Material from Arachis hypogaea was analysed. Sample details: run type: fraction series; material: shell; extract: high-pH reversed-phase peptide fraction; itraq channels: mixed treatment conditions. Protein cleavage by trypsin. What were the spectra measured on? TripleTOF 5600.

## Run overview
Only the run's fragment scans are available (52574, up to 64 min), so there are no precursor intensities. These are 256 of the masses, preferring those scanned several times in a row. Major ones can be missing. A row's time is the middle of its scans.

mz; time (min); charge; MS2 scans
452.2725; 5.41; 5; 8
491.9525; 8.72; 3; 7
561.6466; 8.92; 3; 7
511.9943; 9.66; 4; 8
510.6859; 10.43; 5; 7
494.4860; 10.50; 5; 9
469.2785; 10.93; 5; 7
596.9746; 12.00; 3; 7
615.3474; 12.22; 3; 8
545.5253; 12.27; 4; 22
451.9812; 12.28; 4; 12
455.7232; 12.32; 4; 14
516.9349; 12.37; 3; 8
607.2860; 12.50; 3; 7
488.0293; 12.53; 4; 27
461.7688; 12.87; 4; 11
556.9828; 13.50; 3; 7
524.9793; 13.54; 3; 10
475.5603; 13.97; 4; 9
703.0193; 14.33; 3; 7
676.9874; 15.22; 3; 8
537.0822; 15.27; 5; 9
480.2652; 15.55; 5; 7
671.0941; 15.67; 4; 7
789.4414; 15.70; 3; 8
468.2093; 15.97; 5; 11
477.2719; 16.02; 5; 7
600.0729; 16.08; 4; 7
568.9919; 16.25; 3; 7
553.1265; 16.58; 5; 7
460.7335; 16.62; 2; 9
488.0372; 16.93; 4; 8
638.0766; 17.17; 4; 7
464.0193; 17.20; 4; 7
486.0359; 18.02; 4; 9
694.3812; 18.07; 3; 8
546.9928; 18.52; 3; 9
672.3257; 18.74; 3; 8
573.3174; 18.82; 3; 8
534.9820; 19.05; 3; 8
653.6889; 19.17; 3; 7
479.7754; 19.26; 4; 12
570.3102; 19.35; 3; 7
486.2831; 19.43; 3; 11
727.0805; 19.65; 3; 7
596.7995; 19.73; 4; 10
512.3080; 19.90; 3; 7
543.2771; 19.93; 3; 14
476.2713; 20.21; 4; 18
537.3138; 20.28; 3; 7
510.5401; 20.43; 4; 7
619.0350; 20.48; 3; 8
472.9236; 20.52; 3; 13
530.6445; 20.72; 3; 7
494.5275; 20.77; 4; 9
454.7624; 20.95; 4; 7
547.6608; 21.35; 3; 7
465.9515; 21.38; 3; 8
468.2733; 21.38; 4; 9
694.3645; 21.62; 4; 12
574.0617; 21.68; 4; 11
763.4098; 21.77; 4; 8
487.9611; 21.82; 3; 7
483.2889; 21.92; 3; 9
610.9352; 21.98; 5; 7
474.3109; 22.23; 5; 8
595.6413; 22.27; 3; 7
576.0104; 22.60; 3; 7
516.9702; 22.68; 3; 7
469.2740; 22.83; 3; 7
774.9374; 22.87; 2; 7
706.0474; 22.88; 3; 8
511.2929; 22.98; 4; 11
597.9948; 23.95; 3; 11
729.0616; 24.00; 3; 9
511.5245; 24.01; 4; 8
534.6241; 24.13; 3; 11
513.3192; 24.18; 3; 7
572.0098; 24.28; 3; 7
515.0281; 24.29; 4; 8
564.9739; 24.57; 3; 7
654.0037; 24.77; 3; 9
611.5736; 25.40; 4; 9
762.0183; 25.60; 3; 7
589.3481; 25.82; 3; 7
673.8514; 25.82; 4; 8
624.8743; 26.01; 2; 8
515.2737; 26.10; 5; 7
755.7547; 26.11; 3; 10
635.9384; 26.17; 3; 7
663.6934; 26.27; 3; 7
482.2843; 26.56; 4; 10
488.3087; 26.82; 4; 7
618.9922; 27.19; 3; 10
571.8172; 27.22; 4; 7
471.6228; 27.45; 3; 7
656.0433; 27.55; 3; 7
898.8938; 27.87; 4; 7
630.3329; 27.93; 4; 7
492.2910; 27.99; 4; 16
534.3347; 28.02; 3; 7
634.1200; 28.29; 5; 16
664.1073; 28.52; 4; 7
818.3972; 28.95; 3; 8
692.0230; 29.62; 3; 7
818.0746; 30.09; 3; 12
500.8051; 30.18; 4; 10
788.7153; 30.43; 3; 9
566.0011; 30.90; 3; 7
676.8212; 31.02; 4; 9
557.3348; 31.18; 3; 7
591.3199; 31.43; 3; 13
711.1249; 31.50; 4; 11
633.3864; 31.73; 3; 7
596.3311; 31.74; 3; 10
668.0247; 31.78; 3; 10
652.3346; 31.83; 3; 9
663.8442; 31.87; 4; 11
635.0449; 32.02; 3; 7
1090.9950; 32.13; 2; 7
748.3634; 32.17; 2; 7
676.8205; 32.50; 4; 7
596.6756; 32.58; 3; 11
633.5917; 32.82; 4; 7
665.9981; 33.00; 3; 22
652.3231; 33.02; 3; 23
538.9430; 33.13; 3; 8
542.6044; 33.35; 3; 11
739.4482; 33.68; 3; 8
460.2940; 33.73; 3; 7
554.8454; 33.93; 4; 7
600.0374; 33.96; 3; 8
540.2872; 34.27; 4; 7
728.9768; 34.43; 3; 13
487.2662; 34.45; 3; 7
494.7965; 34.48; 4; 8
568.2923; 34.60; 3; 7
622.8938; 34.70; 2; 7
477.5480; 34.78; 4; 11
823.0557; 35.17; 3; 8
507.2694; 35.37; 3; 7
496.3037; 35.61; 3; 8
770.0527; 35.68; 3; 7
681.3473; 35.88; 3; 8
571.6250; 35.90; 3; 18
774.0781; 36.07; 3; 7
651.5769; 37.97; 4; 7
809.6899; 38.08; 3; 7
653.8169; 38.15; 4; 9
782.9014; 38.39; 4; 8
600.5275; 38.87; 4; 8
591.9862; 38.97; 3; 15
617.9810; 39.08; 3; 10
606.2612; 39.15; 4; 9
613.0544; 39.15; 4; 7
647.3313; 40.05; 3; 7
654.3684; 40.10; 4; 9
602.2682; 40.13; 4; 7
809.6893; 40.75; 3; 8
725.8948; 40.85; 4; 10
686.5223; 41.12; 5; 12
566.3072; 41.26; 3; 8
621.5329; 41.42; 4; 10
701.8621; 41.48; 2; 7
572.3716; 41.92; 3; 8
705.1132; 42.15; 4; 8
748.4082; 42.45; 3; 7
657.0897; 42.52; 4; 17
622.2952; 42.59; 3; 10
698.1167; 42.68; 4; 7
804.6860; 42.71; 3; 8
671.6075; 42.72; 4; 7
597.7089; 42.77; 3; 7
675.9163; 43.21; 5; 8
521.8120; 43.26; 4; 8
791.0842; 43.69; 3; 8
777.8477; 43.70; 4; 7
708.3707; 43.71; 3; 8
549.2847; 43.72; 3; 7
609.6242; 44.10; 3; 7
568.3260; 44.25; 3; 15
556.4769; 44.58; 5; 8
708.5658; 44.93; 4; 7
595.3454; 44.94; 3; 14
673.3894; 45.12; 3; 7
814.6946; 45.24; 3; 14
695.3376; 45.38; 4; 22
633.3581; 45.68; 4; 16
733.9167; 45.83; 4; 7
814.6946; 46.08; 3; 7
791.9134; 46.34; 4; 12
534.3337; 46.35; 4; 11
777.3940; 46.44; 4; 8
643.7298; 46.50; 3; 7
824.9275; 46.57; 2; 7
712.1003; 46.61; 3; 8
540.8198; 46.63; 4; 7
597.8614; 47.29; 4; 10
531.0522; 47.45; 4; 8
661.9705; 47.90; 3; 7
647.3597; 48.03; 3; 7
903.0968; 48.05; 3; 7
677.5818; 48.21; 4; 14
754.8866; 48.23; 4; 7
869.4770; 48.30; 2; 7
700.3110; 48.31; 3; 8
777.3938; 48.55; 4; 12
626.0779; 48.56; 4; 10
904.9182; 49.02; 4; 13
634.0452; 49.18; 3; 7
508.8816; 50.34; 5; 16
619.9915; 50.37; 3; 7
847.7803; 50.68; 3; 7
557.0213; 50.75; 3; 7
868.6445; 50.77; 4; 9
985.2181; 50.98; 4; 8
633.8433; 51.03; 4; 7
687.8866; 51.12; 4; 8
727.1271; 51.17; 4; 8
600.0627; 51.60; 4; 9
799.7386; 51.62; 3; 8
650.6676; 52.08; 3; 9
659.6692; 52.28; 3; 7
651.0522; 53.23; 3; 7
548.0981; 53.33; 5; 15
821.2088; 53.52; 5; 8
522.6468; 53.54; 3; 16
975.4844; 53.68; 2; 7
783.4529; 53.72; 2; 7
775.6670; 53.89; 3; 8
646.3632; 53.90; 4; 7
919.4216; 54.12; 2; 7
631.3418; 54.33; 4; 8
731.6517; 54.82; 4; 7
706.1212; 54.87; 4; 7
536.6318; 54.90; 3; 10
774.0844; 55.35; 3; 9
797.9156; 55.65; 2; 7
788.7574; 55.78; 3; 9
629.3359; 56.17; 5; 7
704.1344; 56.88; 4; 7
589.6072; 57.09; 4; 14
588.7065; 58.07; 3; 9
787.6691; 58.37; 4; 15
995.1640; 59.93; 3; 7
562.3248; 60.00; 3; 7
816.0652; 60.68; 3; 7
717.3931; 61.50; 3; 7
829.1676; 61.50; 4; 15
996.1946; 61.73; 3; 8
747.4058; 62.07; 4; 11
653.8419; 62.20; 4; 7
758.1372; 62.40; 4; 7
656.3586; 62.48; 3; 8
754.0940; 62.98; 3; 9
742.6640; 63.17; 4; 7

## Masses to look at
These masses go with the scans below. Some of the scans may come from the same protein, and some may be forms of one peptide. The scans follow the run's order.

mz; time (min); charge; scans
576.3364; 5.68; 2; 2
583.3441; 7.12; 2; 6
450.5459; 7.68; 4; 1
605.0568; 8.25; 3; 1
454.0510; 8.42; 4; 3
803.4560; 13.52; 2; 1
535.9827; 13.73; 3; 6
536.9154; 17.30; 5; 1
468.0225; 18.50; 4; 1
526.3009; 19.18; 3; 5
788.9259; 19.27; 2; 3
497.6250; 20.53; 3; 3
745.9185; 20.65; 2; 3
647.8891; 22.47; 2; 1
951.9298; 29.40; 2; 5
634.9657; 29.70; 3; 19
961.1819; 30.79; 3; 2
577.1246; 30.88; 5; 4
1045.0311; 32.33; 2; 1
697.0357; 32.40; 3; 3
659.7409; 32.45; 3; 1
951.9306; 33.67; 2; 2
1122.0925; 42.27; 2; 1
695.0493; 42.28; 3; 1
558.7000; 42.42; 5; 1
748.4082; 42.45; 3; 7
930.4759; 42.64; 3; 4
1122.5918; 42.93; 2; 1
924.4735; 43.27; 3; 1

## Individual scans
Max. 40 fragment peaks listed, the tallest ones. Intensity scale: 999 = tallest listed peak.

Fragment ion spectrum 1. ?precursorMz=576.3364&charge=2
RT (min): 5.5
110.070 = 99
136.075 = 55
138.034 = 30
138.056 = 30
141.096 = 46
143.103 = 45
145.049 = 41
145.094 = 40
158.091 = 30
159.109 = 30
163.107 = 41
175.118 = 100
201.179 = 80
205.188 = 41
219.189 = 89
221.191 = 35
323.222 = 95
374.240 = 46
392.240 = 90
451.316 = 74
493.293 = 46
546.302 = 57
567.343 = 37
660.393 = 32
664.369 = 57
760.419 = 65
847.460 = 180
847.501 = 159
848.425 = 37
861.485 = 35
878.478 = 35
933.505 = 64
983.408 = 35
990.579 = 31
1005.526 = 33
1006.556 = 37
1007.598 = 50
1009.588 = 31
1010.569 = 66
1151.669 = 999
Call: [+304.2054]-STINASVR
Conf.: 90%
Assigned peaks: 175.12 is y1; 546.30 is y5; 760.42 is y7; 392.24 is b1; 493.29 is b2; 878.48 is b6; 158.09 is y1-NH3; 567.34 is precursor-H2O++

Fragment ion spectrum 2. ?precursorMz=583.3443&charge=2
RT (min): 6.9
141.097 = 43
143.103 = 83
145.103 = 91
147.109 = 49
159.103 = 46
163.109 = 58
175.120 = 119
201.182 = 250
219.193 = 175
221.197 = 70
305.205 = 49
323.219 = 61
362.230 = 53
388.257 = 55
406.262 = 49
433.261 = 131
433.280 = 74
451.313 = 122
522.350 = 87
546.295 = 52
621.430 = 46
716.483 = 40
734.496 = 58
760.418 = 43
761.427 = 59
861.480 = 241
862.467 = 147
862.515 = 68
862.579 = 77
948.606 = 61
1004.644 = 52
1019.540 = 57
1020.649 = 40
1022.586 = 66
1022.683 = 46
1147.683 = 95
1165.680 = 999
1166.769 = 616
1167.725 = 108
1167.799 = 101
Call: [+304.2054]-TTINASVR
Conf.: 90%
Assigned peaks: 175.12 is y1; 546.30 is y5; 760.42 is y7; 406.26 is b1; 1165.68 is precursor

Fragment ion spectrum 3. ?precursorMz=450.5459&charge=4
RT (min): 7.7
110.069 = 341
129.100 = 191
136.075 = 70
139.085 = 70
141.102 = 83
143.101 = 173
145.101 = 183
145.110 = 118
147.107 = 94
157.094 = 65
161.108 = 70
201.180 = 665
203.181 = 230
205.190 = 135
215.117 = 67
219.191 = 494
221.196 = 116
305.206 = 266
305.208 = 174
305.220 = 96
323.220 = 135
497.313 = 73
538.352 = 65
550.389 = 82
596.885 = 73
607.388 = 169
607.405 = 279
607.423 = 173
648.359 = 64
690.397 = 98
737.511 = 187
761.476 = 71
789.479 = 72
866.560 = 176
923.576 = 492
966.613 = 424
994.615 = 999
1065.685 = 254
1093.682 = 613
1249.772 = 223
Call: [+304.2054]-K[+304.2054]EGAVVGVK[+304.2054]
Conf.: 99%
Assigned peaks: 550.39 is y2; 607.41 is y3; 737.51 is b1; 866.56 is b2; 923.58 is b3; 994.62 is b4; 1093.68 is b5; 596.89 is b6++; 1249.77 is b7; 966.61 is a4; 1065.69 is a5

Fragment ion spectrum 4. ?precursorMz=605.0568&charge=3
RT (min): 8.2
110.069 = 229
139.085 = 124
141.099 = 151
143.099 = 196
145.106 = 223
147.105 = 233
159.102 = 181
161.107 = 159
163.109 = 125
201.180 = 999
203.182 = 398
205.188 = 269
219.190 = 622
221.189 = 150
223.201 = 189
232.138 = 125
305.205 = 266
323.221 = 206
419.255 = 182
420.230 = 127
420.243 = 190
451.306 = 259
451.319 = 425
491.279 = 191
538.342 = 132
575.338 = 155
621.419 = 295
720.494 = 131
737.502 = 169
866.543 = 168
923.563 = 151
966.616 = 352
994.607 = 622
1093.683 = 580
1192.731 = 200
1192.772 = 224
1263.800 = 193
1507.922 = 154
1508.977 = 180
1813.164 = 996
Call: [+304.2054]-K[+304.2054]EGAVVAVK[+304.2054]
Conf.: 99%
Assigned peaks: 451.32 is y1; 621.42 is y3; 720.49 is y4; 737.50 is b1; 866.54 is b2; 923.56 is b3; 994.61 is b4; 1093.68 is b5; 1192.73 is b6; 1263.80 is b7; 538.34 is b5-H2O++; 966.62 is a4; 1813.16 is precursor

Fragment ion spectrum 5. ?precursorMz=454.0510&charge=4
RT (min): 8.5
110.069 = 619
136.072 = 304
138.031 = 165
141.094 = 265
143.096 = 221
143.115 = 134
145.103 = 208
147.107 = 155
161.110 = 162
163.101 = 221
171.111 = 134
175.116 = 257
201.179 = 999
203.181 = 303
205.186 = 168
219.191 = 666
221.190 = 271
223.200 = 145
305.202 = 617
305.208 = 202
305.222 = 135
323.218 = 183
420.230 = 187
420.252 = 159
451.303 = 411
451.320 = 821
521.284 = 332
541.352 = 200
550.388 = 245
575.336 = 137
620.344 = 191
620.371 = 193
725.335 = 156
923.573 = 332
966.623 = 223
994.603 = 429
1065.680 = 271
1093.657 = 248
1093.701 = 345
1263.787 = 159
The same neutral mass as scan 4, in a different charge state and at about the same time. Shared peaks include scan 4's b3, b4, b5, b7 and y1.
Call: [+304.2054]-K[+304.2054]EGAVVAVK[+304.2054]
Conf.: 95%
Assigned peaks: 451.32 is y1; 550.39 is y2; 923.57 is b3; 994.60 is b4; 1093.70 is b5; 1263.79 is b7; 966.62 is a4

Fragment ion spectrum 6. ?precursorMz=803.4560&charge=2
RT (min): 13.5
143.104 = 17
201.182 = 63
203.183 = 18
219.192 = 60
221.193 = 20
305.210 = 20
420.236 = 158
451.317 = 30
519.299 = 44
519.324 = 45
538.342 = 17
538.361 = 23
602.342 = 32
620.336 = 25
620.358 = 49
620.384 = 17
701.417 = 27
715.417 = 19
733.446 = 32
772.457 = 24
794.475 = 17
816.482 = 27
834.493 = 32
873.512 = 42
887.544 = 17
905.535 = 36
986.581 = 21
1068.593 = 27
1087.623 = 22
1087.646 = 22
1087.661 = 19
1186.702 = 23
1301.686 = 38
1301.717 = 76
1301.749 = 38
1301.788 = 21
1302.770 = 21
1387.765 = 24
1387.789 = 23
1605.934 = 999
Call: [+304.2054]-DVTITAYSK[+304.2054]
Conf.: 99%
Assigned peaks: 451.32 is y1; 538.34 is y2; 701.42 is y3; 772.46 is y4; 873.51 is y5; 986.58 is y6; 1087.62 is y7; 1186.70 is y8; 420.24 is b1; 519.30 is b2; 620.36 is b3; 733.45 is b4; 834.49 is b5; 905.54 is b6; 1068.59 is b7; 602.34 is b3-H2O; 715.42 is b4-H2O; 816.48 is b5-H2O; 794.48 is precursor-H2O++; 1605.93 is precursor

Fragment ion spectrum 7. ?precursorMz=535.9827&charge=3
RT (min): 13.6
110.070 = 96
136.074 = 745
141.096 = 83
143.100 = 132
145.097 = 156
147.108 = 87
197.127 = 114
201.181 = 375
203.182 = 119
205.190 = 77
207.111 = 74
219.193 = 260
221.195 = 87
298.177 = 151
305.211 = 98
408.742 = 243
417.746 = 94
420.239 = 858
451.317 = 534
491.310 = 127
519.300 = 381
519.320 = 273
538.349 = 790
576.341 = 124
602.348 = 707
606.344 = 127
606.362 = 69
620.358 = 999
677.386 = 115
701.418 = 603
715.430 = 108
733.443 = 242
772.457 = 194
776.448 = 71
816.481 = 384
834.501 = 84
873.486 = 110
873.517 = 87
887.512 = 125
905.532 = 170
Same neutral mass as scan 6, in a different charge state and at about the same time. The peaks in common include scan 6's b3, b4, b5, b6, y1, y2, y3 and y4.
Call: [+304.2054]-DVTITAYSK[+304.2054]
Conf.: 99%
Assigned peaks: 451.32 is y1; 538.35 is y2; 701.42 is y3; 772.46 is y4; 873.49 is y5; 420.24 is b1; 519.30 is b2; 620.36 is b3; 733.44 is b4; 834.50 is b5; 905.53 is b6; 602.35 is b3-H2O; 715.43 is b4-H2O; 816.48 is b5-H2O; 887.51 is b6-H2O; 491.31 is a2; 136.07 is imm Y

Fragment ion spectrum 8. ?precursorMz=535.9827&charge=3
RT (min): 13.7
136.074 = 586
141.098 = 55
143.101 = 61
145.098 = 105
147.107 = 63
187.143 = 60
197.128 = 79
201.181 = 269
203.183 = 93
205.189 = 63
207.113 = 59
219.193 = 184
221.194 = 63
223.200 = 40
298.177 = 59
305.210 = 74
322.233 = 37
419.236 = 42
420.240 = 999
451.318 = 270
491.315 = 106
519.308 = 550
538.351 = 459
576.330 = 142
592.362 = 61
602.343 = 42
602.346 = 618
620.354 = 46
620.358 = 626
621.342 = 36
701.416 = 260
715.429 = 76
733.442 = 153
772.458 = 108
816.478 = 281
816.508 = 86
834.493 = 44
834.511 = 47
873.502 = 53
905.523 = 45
The same precursor as scan 7 and at about the same time. Recurring here: scan 7's b4, b5, b6, y1, y2, y3, y4 and y5.
Call: [+304.2054]-DVTITAYSK[+304.2054]
Conf.: 99%
Assigned peaks: 451.32 is y1; 538.35 is y2; 701.42 is y3; 772.46 is y4; 873.50 is y5; 420.24 is b1; 519.31 is b2; 620.35 is b3; 733.44 is b4; 834.49 is b5; 905.52 is b6; 602.35 is b3-H2O; 715.43 is b4-H2O; 816.48 is b5-H2O; 491.32 is a2; 592.36 is a3; 136.07 is imm Y

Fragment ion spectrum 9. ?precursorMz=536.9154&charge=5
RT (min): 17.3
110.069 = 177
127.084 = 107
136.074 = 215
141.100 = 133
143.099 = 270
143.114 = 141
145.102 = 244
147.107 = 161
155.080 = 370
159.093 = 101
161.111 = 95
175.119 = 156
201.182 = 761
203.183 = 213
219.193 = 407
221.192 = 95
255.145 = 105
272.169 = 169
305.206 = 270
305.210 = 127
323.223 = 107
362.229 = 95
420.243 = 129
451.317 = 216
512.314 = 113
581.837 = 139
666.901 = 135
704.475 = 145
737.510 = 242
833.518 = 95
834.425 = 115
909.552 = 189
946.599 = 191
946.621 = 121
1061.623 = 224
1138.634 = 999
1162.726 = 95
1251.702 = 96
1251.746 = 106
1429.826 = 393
Call: [+304.2054]-K[+304.2054]GDNDLPGLTDIEK[+304.2054]PR
Conf.: 99%
Assigned peaks: 175.12 is y1; 272.17 is y2; 704.48 is y3; 833.52 is y4; 946.60 is y5; 1061.62 is y6; 581.84 is y7++; 666.90 is y9++; 1429.83 is y10; 737.51 is b1; 909.55 is b3; 512.31 is b4++; 1138.63 is b5; 1251.70 is b6; 255.15 is y2-NH3; 155.08 is internal-PG; 305.21 is cleaved tag

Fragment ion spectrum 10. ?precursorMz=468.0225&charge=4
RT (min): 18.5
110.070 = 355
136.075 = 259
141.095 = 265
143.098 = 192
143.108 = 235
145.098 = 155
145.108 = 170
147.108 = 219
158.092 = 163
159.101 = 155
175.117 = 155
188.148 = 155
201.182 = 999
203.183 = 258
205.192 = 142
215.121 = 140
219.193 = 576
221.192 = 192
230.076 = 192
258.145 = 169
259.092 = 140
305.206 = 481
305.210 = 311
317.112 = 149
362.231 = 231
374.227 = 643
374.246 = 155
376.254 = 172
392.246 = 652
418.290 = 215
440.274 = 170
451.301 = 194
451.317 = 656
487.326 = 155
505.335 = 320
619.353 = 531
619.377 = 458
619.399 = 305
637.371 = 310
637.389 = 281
Call: [+304.2054]-SLNLSDNALGEK[+304.2054]
Conf.: 90%
Assigned peaks: 451.32 is y1; 637.39 is y3; 392.25 is b1; 505.34 is b2; 619.38 is b3; 487.33 is b2-H2O; 317.11 is internal-SDN

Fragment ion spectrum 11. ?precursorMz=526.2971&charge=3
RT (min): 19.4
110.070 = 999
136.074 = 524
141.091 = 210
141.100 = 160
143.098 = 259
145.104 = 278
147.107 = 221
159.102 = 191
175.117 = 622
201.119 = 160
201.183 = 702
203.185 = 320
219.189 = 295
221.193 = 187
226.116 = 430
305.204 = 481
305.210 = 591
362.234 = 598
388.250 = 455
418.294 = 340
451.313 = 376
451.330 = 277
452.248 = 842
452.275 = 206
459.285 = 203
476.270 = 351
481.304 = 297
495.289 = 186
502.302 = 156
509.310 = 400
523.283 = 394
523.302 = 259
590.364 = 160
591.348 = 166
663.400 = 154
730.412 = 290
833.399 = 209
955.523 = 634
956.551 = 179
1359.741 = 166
Call: [+304.2054]-M[+15.9949]AVPQVEDIVR
Conf.: 99%
Assigned peaks: 175.12 is y1; 502.30 is y4; 730.41 is y6; 955.52 is y8; 452.25 is b1; 523.28 is b2; 459.29 is b2-CH4SO; 495.29 is a2

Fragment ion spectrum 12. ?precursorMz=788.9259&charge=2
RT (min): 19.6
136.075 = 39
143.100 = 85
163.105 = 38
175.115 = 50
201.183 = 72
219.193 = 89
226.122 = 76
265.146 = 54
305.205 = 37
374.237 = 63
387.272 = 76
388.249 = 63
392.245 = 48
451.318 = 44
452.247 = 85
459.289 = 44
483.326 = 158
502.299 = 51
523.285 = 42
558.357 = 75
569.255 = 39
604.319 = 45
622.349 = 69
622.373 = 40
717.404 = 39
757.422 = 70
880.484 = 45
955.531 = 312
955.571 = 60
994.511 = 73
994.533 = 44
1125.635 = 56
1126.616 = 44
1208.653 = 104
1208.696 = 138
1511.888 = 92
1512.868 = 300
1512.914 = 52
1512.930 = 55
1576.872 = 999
The same neutral mass as scan 11, at another charge and at about the same time. Shared peaks include scan 11's b1, b2, y4 and y8.
Call: [+304.2054]-M[+15.9949]AVPQVEDIVR
Conf.: 99%
Assigned peaks: 387.27 is y3; 502.30 is y4; 955.53 is y8; 1125.64 is y10; 452.25 is b1; 523.29 is b2; 622.35 is b3; 459.29 is b2-CH4SO; 558.36 is b3-CH4SO; 1576.87 is precursor

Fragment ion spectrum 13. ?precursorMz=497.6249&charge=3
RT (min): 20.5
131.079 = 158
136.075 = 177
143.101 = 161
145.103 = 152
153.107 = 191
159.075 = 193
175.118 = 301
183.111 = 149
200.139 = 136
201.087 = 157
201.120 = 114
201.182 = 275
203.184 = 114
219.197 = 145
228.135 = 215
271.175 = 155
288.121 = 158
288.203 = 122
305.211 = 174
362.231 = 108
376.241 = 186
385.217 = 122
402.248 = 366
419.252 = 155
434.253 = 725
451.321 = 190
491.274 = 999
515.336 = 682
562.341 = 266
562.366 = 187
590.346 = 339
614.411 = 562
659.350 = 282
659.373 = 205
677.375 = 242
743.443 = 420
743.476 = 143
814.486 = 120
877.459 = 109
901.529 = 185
Call: [+304.2054]-EGVSAEVINLR
Conf.: 99%
Assigned peaks: 175.12 is y1; 288.20 is y2; 402.25 is y3; 515.34 is y4; 743.44 is y6; 814.49 is y7; 434.25 is b1; 491.27 is b2; 590.35 is b3; 677.38 is b4; 877.46 is b6; 271.18 is y2-NH3; 385.22 is y3-NH3; 659.37 is b4-H2O; 562.34 is a3; 159.08 is internal-SA; 200.14 is internal-IN-CO; 201.09 is internal-AE; 228.14 is internal-IN; 288.12 is internal-SAE; 305.21 is cleaved tag

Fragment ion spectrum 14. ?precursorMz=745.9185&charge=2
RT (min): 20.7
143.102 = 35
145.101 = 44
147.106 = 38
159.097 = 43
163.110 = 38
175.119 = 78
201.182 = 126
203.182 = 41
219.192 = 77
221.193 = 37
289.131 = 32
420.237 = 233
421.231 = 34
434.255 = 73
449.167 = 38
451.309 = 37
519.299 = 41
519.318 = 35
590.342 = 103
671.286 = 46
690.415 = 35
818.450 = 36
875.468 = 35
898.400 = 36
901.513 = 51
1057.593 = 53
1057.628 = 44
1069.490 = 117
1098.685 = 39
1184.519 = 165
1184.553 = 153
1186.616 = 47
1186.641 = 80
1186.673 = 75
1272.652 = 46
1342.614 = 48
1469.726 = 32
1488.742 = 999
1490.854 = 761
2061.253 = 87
The same neutral mass as scan 13, in a different charge state and at about the same time. Recurring here: scan 13's b1, b3 and y1.
Call: [+304.2054]-EGVSAEVINLR
Conf.: 90%
Assigned peaks: 175.12 is y1; 901.51 is y8; 1057.59 is y10; 434.26 is b1; 590.34 is b3; 1186.62 is b9-NH3; 1490.85 is precursor

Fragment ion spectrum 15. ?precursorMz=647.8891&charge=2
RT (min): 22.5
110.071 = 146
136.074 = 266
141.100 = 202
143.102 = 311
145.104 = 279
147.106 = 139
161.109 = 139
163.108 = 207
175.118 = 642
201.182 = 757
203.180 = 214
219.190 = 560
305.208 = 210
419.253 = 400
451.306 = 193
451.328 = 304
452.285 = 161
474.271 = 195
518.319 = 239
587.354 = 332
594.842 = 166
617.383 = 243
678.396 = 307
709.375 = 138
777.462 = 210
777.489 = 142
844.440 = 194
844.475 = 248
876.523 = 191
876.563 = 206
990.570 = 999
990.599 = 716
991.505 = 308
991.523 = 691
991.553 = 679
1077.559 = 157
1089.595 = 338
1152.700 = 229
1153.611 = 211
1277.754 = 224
Call: [+304.2054]-NVVFIVSGR
Conf.: 99%
Assigned peaks: 175.12 is y1; 678.40 is y6; 777.46 is y7; 876.52 is y8; 419.25 is b1; 518.32 is b2; 617.38 is b3; 305.21 is cleaved tag

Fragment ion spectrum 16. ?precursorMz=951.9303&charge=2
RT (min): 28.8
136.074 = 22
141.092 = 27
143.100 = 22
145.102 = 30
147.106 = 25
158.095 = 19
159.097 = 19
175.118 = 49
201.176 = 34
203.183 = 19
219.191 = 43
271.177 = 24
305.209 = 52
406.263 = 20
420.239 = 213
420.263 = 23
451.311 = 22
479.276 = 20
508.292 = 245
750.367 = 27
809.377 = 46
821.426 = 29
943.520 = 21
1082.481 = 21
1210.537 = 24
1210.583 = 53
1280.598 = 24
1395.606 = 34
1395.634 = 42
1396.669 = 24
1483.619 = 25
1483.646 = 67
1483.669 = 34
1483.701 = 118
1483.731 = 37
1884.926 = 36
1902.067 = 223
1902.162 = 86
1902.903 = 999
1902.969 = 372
Call: [+304.2054]-N[+0.9840]SWGASWGEDGYIR
Conf.: 99%
Assigned peaks: 175.12 is y1; 508.29 is y4; 809.38 is y7; 1082.48 is y9; 1210.54 is y11; 1483.67 is y13; 420.24 is b1; 750.37 is b4; 1280.60 is b9; 1395.61 is b10; 158.10 is y1-NH3; 271.18 is y2-NH3; 479.28 is a2; 136.07 is imm Y; 305.21 is cleaved tag

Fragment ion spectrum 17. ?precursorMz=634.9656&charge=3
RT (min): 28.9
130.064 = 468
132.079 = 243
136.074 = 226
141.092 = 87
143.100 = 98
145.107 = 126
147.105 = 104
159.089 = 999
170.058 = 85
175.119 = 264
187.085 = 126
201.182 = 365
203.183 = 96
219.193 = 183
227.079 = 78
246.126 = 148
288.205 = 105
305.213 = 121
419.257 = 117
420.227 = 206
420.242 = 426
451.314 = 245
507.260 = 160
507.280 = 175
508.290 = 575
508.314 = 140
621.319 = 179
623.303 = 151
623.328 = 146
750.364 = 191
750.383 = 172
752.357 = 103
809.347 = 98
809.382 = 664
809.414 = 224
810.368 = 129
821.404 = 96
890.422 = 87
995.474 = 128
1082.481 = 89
The same neutral mass as scan 16, at another charge and at about the same time. Recurring here: scan 16's b1, b4, y1, y4, y7 and y9.
Call: [+304.2054]-N[+0.9840]SWGASWGEDGYIR
Conf.: 98%
Assigned peaks: 175.12 is y1; 288.21 is y2; 508.29 is y4; 623.30 is y5; 752.36 is y6; 809.38 is y7; 995.47 is y8; 1082.48 is y9; 420.24 is b1; 507.28 is b2; 750.36 is b4; 821.40 is b5; 890.42 is b6-H2O; 136.07 is imm Y; 159.09 is imm W; 305.21 is cleaved tag

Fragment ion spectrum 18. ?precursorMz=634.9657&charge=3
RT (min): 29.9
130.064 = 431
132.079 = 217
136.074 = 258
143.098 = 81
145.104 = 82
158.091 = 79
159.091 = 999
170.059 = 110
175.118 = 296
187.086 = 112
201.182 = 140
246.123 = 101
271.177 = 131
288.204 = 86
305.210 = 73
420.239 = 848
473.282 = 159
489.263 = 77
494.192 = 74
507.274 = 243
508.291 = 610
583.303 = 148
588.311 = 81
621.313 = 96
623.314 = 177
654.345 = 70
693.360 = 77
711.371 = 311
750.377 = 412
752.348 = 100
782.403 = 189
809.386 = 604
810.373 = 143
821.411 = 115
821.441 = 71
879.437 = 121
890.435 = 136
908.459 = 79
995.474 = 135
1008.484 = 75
Same precursor as scan 17. Recurring here: scan 17's b5, y1, y2, y4, y5, y6, y7 and y8.
Call: [+304.2054]-N[+0.9840]SWGASWGEDGYIR
Conf.: 99%
Assigned peaks: 175.12 is y1; 288.20 is y2; 508.29 is y4; 623.31 is y5; 752.35 is y6; 809.39 is y7; 995.47 is y8; 420.24 is b1; 507.27 is b2; 693.36 is b3; 750.38 is b4; 821.41 is b5; 908.46 is b6; 158.09 is y1-NH3; 271.18 is y2-NH3; 489.26 is b2-H2O; 890.44 is b6-H2O; 136.07 is imm Y; 159.09 is imm W

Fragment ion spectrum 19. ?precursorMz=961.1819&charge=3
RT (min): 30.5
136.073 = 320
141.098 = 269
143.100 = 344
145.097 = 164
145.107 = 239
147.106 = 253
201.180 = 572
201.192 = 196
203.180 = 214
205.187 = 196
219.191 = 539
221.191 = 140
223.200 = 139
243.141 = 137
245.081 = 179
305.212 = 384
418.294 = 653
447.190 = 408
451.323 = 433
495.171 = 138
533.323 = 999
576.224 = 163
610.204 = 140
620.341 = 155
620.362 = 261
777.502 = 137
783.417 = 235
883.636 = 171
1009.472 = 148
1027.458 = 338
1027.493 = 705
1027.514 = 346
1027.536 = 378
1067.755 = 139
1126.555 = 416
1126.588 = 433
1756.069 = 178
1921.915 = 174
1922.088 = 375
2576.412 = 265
Call: [+304.2054]-IDSYEDVPAYDELALK[+304.2054]K[+304.2054]
Conf.: 99%
Assigned peaks: 451.32 is y1; 883.64 is y2; 1067.76 is y4; 1756.07 is y10; 418.29 is b1; 533.32 is b2; 620.36 is b3; 783.42 is b4; 1027.49 is b6; 1126.56 is b7; 1009.47 is b6-H2O; 447.19 is internal-PAYD; 136.07 is imm Y; 305.21 is cleaved tag

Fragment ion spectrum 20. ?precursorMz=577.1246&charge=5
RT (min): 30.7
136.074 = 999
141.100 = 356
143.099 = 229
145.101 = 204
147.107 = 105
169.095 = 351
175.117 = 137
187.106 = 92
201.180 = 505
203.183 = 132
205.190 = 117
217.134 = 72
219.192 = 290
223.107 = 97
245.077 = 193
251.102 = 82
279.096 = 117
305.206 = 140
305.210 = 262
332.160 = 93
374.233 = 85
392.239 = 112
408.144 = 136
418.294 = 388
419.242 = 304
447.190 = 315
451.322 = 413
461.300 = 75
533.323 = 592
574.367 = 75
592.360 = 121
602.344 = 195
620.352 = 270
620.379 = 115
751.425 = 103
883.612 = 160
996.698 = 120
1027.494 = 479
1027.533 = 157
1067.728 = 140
Same neutral mass as scan 19, at another charge and at about the same time. The peaks in common include that scan's b1, b2, b3, b6 and y1.
Call: [+304.2054]-IDSYEDVPAYDELALK[+304.2054]K[+304.2054]
Conf.: 99%
Assigned peaks: 451.32 is y1; 883.61 is y2; 996.70 is y3; 1067.73 is y4; 418.29 is b1; 533.32 is b2; 620.35 is b3; 1027.49 is b6; 602.34 is b3-H2O; 592.36 is a3; 141.10 is internal-PA-CO; 169.10 is internal-PA; 223.11 is internal-SY-CO; 245.08 is internal-ED; 251.10 is internal-SY; 279.10 is internal-YD; 332.16 is internal-PAY; 136.07 is imm Y; 305.21 is cleaved tag

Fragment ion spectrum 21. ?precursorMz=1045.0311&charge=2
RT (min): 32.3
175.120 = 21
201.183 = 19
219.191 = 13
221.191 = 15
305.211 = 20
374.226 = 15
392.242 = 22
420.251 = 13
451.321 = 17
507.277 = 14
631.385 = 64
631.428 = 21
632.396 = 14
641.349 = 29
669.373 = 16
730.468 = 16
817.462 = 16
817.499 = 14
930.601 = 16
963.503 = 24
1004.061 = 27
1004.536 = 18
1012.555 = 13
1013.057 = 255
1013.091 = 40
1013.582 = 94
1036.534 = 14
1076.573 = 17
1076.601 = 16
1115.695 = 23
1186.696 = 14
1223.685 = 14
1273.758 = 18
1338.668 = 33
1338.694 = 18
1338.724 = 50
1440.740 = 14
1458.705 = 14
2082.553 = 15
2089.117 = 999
Call: [+304.2054]-SNYM[+15.9949]SAGQISVPIVFR
Conf.: 90%
Assigned peaks: 175.12 is y1; 631.39 is y5; 730.47 is y6; 817.50 is y7; 1186.70 is y11; 392.24 is b1; 1458.71 is b11; 641.35 is a3; 1013.06 is precursor-CH4SO++; 1036.53 is precursor-NH3++; 2089.12 is precursor; 305.21 is cleaved tag

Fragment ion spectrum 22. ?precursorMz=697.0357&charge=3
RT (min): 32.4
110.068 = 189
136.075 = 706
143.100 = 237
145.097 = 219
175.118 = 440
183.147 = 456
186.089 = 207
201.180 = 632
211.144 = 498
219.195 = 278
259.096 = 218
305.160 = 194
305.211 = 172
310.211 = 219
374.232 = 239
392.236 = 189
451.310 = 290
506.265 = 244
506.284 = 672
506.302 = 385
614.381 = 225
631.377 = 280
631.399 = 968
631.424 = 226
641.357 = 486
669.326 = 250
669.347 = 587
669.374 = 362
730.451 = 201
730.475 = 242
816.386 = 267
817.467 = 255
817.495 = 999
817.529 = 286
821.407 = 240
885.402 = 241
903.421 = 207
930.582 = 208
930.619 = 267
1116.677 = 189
The same neutral mass as scan 21, at another charge and at about the same time. Shared peaks include scan 21's y1, y5, y6 and y7.
Call: [+304.2054]-SNYM[+15.9949]SAGQISVPIVFR
Conf.: 99%
Assigned peaks: 175.12 is y1; 631.40 is y5; 730.45 is y6; 817.50 is y7; 930.58 is y8; 506.28 is b2; 669.35 is b3; 816.39 is b4; 903.42 is b5; 305.16 is y2-NH3; 885.40 is b5-H2O; 641.36 is a3; 183.15 is internal-PI-CO; 186.09 is internal-GQ; 211.14 is internal-PI; 310.21 is internal-VPI; 136.08 is imm Y; 305.21 is cleaved tag

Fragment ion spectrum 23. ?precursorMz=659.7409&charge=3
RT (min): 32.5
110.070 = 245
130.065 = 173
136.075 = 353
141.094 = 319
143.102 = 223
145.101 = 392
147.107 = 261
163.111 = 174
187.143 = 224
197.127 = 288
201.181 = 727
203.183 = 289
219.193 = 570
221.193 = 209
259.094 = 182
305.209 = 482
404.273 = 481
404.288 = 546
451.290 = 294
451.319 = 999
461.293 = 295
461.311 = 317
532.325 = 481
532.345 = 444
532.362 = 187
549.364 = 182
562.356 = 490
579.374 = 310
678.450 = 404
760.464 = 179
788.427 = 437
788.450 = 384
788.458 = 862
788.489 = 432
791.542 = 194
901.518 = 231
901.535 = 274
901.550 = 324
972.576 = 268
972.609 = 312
Call: [+304.2054]-VGAQQLALTLVQK[+304.2054]
Conf.: 99%
Assigned peaks: 451.32 is y1; 579.37 is y2; 678.45 is y3; 791.54 is y4; 404.29 is b1; 461.31 is b2; 532.35 is b3; 788.46 is b5; 901.54 is b6; 972.58 is b7; 562.36 is y2-NH3; 760.46 is a5

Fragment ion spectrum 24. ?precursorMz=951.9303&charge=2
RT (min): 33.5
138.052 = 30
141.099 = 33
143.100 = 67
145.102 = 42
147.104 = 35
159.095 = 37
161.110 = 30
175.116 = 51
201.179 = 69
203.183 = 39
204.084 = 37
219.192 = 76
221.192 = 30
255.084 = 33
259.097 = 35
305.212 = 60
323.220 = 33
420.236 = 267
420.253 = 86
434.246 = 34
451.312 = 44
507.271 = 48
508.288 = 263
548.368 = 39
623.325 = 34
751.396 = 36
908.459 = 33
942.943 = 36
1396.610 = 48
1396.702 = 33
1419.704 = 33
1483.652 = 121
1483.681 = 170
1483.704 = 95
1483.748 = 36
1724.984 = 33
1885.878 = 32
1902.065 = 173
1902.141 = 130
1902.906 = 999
Same precursor as scan 16, but 5 min later. Shared peaks include that scan's b1, y1, y4 and y13.
Call: [+304.2054]-N[+0.9840]SWGASWGEDGYIR
Conf.: 65%
Next best: none of these (confidence 35%)
Assigned peaks: 175.12 is y1; 508.29 is y4; 623.33 is y5; 1396.61 is y12; 1483.65 is y13; 420.24 is b1; 507.27 is b2; 908.46 is b6; 434.25 is y3-NH3; 942.94 is precursor-H2O++; 305.21 is cleaved tag

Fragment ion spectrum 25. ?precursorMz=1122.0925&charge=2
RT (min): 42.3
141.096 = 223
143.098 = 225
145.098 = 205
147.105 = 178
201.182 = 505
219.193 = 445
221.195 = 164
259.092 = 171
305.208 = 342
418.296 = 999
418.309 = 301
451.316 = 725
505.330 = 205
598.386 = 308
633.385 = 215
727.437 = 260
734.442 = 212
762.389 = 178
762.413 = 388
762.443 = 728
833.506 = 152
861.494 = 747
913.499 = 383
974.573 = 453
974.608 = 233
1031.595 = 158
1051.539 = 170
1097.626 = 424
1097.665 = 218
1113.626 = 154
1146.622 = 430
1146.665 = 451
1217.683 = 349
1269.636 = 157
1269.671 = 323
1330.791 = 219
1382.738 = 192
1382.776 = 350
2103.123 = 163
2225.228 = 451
Call: [+304.2054]-ISQEVLGDALGEEFK[+304.2054]
Conf.: 99%
Assigned peaks: 451.32 is y1; 598.39 is y2; 727.44 is y3; 913.50 is y5; 1097.63 is y7; 1269.67 is y9; 1382.74 is y10; 418.30 is b1; 505.33 is b2; 633.39 is b3; 762.44 is b4; 861.49 is b5; 974.57 is b6; 1031.60 is b7; 1146.62 is b8; 1217.68 is b9; 833.51 is a5; 1113.63 is precursor-NH3++; 259.09 is internal-EE

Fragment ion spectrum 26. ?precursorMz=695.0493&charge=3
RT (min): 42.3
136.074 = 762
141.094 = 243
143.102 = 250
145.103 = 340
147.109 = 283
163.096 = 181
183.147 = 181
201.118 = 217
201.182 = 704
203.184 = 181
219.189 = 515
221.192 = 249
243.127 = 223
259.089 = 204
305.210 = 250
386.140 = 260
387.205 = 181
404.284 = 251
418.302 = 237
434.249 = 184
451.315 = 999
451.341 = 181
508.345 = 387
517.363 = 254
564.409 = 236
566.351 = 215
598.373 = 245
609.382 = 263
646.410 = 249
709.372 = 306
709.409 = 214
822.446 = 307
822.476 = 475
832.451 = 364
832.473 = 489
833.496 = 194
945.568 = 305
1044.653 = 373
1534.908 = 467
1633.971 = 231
Call: [+304.2054]-EFQLYVSGVFTGK[+304.2054]
Conf.: 99%
Assigned peaks: 451.32 is y1; 508.35 is y2; 609.38 is y3; 434.25 is b1; 709.37 is b3; 822.48 is b4; 136.07 is imm Y; 305.21 is cleaved tag

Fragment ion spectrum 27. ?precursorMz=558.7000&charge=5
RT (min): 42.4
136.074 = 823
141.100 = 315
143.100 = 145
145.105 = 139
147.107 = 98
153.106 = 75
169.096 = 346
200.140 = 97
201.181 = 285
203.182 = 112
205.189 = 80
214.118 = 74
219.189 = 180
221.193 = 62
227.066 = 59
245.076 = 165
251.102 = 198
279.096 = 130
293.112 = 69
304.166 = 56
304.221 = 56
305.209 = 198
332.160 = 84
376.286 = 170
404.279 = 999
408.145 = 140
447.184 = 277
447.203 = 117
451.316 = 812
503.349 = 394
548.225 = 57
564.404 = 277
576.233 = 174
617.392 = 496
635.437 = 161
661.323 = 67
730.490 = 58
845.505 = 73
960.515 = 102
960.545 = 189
Call: [+304.2054]-VVNIDDYEDVPAYDELALK[+304.2054]
Conf.: 99%
Assigned peaks: 451.32 is y1; 564.40 is y2; 635.44 is y3; 404.28 is b1; 503.35 is b2; 617.39 is b3; 730.49 is b4; 845.51 is b5; 960.55 is b6; 376.29 is a1; 169.10 is internal-PA; 214.12 is internal-VN; 227.07 is internal-ED-H2O; 245.08 is internal-ED; 251.10 is internal-DY-CO; 279.10 is internal-DY; 293.11 is internal-YE; 332.16 is internal-PAY; 447.18 is internal-PAYD; 576.23 is internal-PAYDE; 136.07 is imm Y

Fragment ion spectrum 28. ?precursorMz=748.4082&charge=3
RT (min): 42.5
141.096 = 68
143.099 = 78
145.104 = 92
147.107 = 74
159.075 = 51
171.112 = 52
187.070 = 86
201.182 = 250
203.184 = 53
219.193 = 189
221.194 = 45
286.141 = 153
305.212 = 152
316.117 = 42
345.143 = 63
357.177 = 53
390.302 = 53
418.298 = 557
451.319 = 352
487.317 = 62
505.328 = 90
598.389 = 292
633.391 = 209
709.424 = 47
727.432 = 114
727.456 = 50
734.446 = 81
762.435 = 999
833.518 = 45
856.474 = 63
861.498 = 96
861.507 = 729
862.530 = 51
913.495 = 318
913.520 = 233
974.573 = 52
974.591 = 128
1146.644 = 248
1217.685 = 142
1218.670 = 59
The same neutral mass as scan 25, in a different charge state and at about the same time. The peaks in common include scan 25's b5, b6, b8, b9, y1, y2, y3 and y5.
Call: [+304.2054]-ISQEVLGDALGEEFK[+304.2054]
Conf.: 99%
Assigned peaks: 451.32 is y1; 598.39 is y2; 727.43 is y3; 856.47 is y4; 913.50 is y5; 418.30 is b1; 505.33 is b2; 633.39 is b3; 762.44 is b4; 861.50 is b5; 974.59 is b6; 1146.64 is b8; 1217.69 is b9; 709.42 is y3-H2O; 487.32 is b2-H2O; 390.30 is a1; 159.08 is internal-DA-CO; 171.11 is internal-LG; 187.07 is internal-DA; 286.14 is internal-LGD; 316.12 is internal-GEE; 345.14 is internal-SQE; 357.18 is internal-QEV; 305.21 is cleaved tag

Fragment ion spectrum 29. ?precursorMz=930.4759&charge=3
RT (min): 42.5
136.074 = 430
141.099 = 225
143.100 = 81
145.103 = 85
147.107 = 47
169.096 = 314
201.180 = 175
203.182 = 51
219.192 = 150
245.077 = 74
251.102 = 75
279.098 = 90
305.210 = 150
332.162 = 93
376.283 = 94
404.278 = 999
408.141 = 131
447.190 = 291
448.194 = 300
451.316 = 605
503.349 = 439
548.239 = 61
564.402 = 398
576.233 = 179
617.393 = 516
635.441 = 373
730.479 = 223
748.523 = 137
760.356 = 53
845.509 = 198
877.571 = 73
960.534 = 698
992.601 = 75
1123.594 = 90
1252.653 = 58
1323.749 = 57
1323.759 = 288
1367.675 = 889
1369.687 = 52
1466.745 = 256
Same neutral mass as scan 27, at another charge and at about the same time. Recurring here: that scan's b2, b3, b4, b5, b6, y1, y2 and y3.
Call: [+304.2054]-VVNIDDYEDVPAYDELALK[+304.2054]
Conf.: 99%
Assigned peaks: 451.32 is y1; 564.40 is y2; 635.44 is y3; 748.52 is y4; 877.57 is y5; 992.60 is y6; 1323.75 is y9; 404.28 is b1; 503.35 is b2; 617.39 is b3; 730.48 is b4; 845.51 is b5; 960.53 is b6; 1123.59 is b7; 1252.65 is b8; 1367.68 is b9; 1466.75 is b10; 376.28 is a1; 169.10 is internal-PA; 245.08 is internal-ED; 251.10 is internal-DY-CO; 279.10 is internal-DY; 332.16 is internal-PAY; 408.14 is internal-DYE; 447.19 is internal-PAYD; 576.23 is internal-PAYDE; 136.07 is imm Y

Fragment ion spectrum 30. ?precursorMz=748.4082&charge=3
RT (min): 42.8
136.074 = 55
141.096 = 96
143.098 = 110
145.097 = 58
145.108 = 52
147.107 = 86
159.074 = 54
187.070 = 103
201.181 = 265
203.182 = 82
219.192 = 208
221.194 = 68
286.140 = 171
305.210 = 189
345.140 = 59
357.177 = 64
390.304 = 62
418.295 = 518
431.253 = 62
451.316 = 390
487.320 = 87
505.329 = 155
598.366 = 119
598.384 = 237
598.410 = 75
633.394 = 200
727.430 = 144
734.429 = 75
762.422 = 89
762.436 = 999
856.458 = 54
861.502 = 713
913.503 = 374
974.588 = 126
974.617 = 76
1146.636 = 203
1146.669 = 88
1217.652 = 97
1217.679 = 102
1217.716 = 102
Same precursor as scan 28 and at about the same time. Shared peaks include scan 28's b6, b8, b9, y1, y2, y3, y4 and y5.
Call: [+304.2054]-ISQEVLGDALGEEFK[+304.2054]
Conf.: 99%
Assigned peaks: 451.32 is y1; 598.38 is y2; 727.43 is y3; 856.46 is y4; 913.50 is y5; 418.30 is b1; 505.33 is b2; 633.39 is b3; 762.44 is b4; 861.50 is b5; 974.59 is b6; 1146.64 is b8; 1217.68 is b9; 487.32 is b2-H2O; 390.30 is a1; 286.14 is internal-LGD; 345.14 is internal-SQE; 357.18 is internal-QEV

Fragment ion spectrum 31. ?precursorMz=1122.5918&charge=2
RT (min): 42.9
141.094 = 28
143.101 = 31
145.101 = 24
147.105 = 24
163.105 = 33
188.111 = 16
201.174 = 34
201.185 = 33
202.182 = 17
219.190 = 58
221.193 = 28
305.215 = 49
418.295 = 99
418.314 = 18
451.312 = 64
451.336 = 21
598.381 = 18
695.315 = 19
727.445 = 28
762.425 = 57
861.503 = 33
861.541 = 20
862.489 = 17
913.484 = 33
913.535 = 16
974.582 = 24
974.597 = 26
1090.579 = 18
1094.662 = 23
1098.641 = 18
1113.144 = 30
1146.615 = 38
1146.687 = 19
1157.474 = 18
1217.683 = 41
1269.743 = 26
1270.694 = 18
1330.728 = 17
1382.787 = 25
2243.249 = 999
Call: [+304.2054]-ISQEVNGDALGEEFK[+304.2054]
Conf.: 90%
Assigned peaks: 451.31 is y1; 598.38 is y2; 913.48 is y5; 418.30 is b1; 762.43 is b4; 861.50 is b5

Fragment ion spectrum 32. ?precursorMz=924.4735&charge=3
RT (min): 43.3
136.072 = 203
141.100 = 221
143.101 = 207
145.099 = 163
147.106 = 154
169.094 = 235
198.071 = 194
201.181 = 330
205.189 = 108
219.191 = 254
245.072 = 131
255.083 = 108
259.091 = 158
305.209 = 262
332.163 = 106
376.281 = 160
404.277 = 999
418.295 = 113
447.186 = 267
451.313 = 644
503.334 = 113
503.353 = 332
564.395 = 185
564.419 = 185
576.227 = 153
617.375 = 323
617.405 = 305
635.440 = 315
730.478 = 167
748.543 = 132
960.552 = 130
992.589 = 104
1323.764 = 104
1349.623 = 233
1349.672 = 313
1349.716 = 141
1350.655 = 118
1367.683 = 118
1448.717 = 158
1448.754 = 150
Call: [+304.2054]-VVNIDDYED[-18.0106]VPAYDELALK[+304.2054]
Conf.: 25%
Next best: [+304.2054]-VVNID[-18.0106]DYEDVPAYDELALK[+304.2054] (confidence 25%); [+304.2054]-VVNIDD[-18.0106]YEDVPAYDELALK[+304.2054] (confidence 25%); [+304.2054]-VVNIDDYE[-18.0106]DVPAYDELALK[+304.2054] (confidence 5%)
Localization is not certain.
Assigned peaks under the best match: 451.31 is y1; 564.40 is y2; 635.44 is y3; 992.59 is y6; 1323.76 is y9; 404.28 is b1; 503.35 is b2; 730.48 is b4; 1349.67 is b9; 1448.72 is b10; 376.28 is a1; 447.19 is internal-PAYD; 576.23 is internal-PAYDE

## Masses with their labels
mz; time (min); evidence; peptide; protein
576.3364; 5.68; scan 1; [+304.2054]-STINASVR; a variant or close relative of Pyruvate dehydrogenase E1 component subunit beta (A0A445BLL2)
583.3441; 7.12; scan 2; [+304.2054]-TTINASVR; Pyruvate dehydrogenase E1 component subunit beta (A0A445BLL2)
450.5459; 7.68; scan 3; [+304.2054]-K[+304.2054]EGAVVGVK[+304.2054]; a variant or close relative of Cysteine proteinase (A0A445CXS3)
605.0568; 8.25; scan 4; [+304.2054]-K[+304.2054]EGAVVAVK[+304.2054]; Cysteine proteinase (A0A445CXS3)
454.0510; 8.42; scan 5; [+304.2054]-K[+304.2054]EGAVVAVK[+304.2054]; Cysteine proteinase (A0A445CXS3)
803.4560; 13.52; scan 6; [+304.2054]-DVTITAYSK[+304.2054]; Pyruvate dehydrogenase E1 component subunit beta (A0A445BLL2)
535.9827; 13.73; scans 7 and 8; [+304.2054]-DVTITAYSK[+304.2054]; Pyruvate dehydrogenase E1 component subunit beta (A0A445BLL2)
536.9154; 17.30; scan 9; [+304.2054]-K[+304.2054]GDNDLPGLTDIEK[+304.2054]PR; 40S ribosomal protein S6 (A0A445BNH3)
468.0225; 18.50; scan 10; [+304.2054]-SLNLSDNALGEK[+304.2054]; WPP domain-containing protein (A0A445BFI2)
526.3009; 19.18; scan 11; [+304.2054]-M[+15.9949]AVPQVEDIVR; Pyruvate dehydrogenase E1 component subunit beta (A0A445BLL2)
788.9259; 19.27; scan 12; [+304.2054]-M[+15.9949]AVPQVEDIVR; Pyruvate dehydrogenase E1 component subunit beta (A0A445BLL2)
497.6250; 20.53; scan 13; [+304.2054]-EGVSAEVINLR; Pyruvate dehydrogenase E1 component subunit beta (A0A445BLL2)
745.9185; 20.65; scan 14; [+304.2054]-EGVSAEVINLR; Pyruvate dehydrogenase E1 component subunit beta (A0A445BLL2)
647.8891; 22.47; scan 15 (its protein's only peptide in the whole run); [+304.2054]-NVVFIVSGR; Uncharacterized protein (A0A445A4H6) (rests on one peptide)
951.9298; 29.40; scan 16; [+304.2054]-N[+0.9840]SWGASWGEDGYIR; Cysteine proteinase (A0A445CXS3)
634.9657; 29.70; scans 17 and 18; [+304.2054]-N[+0.9840]SWGASWGEDGYIR; Cysteine proteinase (A0A445CXS3)
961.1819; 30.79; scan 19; [+304.2054]-IDSYEDVPAYDELALK[+304.2054]K[+304.2054]; a variant or close relative of Cysteine proteinase (A0A445CXS3)
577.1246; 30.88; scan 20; [+304.2054]-IDSYEDVPAYDELALK[+304.2054]K[+304.2054]; a variant or close relative of Cysteine proteinase (A0A445CXS3)
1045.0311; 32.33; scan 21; [+304.2054]-SNYM[+15.9949]SAGQISVPIVFR; Pyruvate dehydrogenase E1 component subunit beta (A0A445BLL2)
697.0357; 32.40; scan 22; [+304.2054]-SNYM[+15.9949]SAGQISVPIVFR; Pyruvate dehydrogenase E1 component subunit beta (A0A445BLL2)
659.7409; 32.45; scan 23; [+304.2054]-VGAQQLALTLVQK[+304.2054]; WPP domain-containing protein (A0A445BFI2)
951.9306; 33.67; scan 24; [+304.2054]-N[+0.9840]SWGASWGEDGYIR (uncertain); Cysteine proteinase (A0A445CXS3), if the peptide is right
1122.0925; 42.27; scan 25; [+304.2054]-ISQEVLGDALGEEFK[+304.2054]; a variant or close relative of 40S ribosomal protein S6 (A0A445BNH3)
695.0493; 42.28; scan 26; [+304.2054]-EFQLYVSGVFTGK[+304.2054]; a variant or close relative of Cysteine proteinase (A0A445CXS3)
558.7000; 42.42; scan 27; [+304.2054]-VVNIDDYEDVPAYDELALK[+304.2054]; Cysteine proteinase (A0A445CXS3)
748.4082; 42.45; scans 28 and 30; [+304.2054]-ISQEVLGDALGEEFK[+304.2054]; a variant or close relative of 40S ribosomal protein S6 (A0A445BNH3)
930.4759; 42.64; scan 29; [+304.2054]-VVNIDDYEDVPAYDELALK[+304.2054]; Cysteine proteinase (A0A445CXS3)
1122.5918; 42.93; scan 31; [+304.2054]-ISQEVNGDALGEEFK[+304.2054]; 40S ribosomal protein S6 (A0A445BNH3)
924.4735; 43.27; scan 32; [+304.2054]-VVNIDDYED[-18.0106]VPAYDELALK[+304.2054] (site uncertain); Cysteine proteinase (A0A445CXS3)

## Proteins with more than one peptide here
- Scans 1, 2, 6, 7, 8, 11, 12, 13, 14, 21 and 22: 6 peptides of Pyruvate dehydrogenase E1 component subunit beta (Ahy_A09g045115, A0A445BLL2) or of its close relatives.
- Scans 3, 4, 5, 16, 17, 18, 19, 20, 26, 27, 29 and 32: 6 peptides of Cysteine proteinase (Ahy_A06g030910, A0A445CXS3) or of its close relatives. Scan 24 may belong here too.
- Scans 9, 25, 28, 30 and 31: 3 peptides of 40S ribosomal protein S6 (Ahy_A09g045942, A0A445BNH3) or of its close relatives.
- Scans 10 and 23: 2 peptides of WPP domain-containing protein (Ahy_A09g042320, A0A445BFI2). These scans cover residues 292-303 and 528-540 of its 608 residues.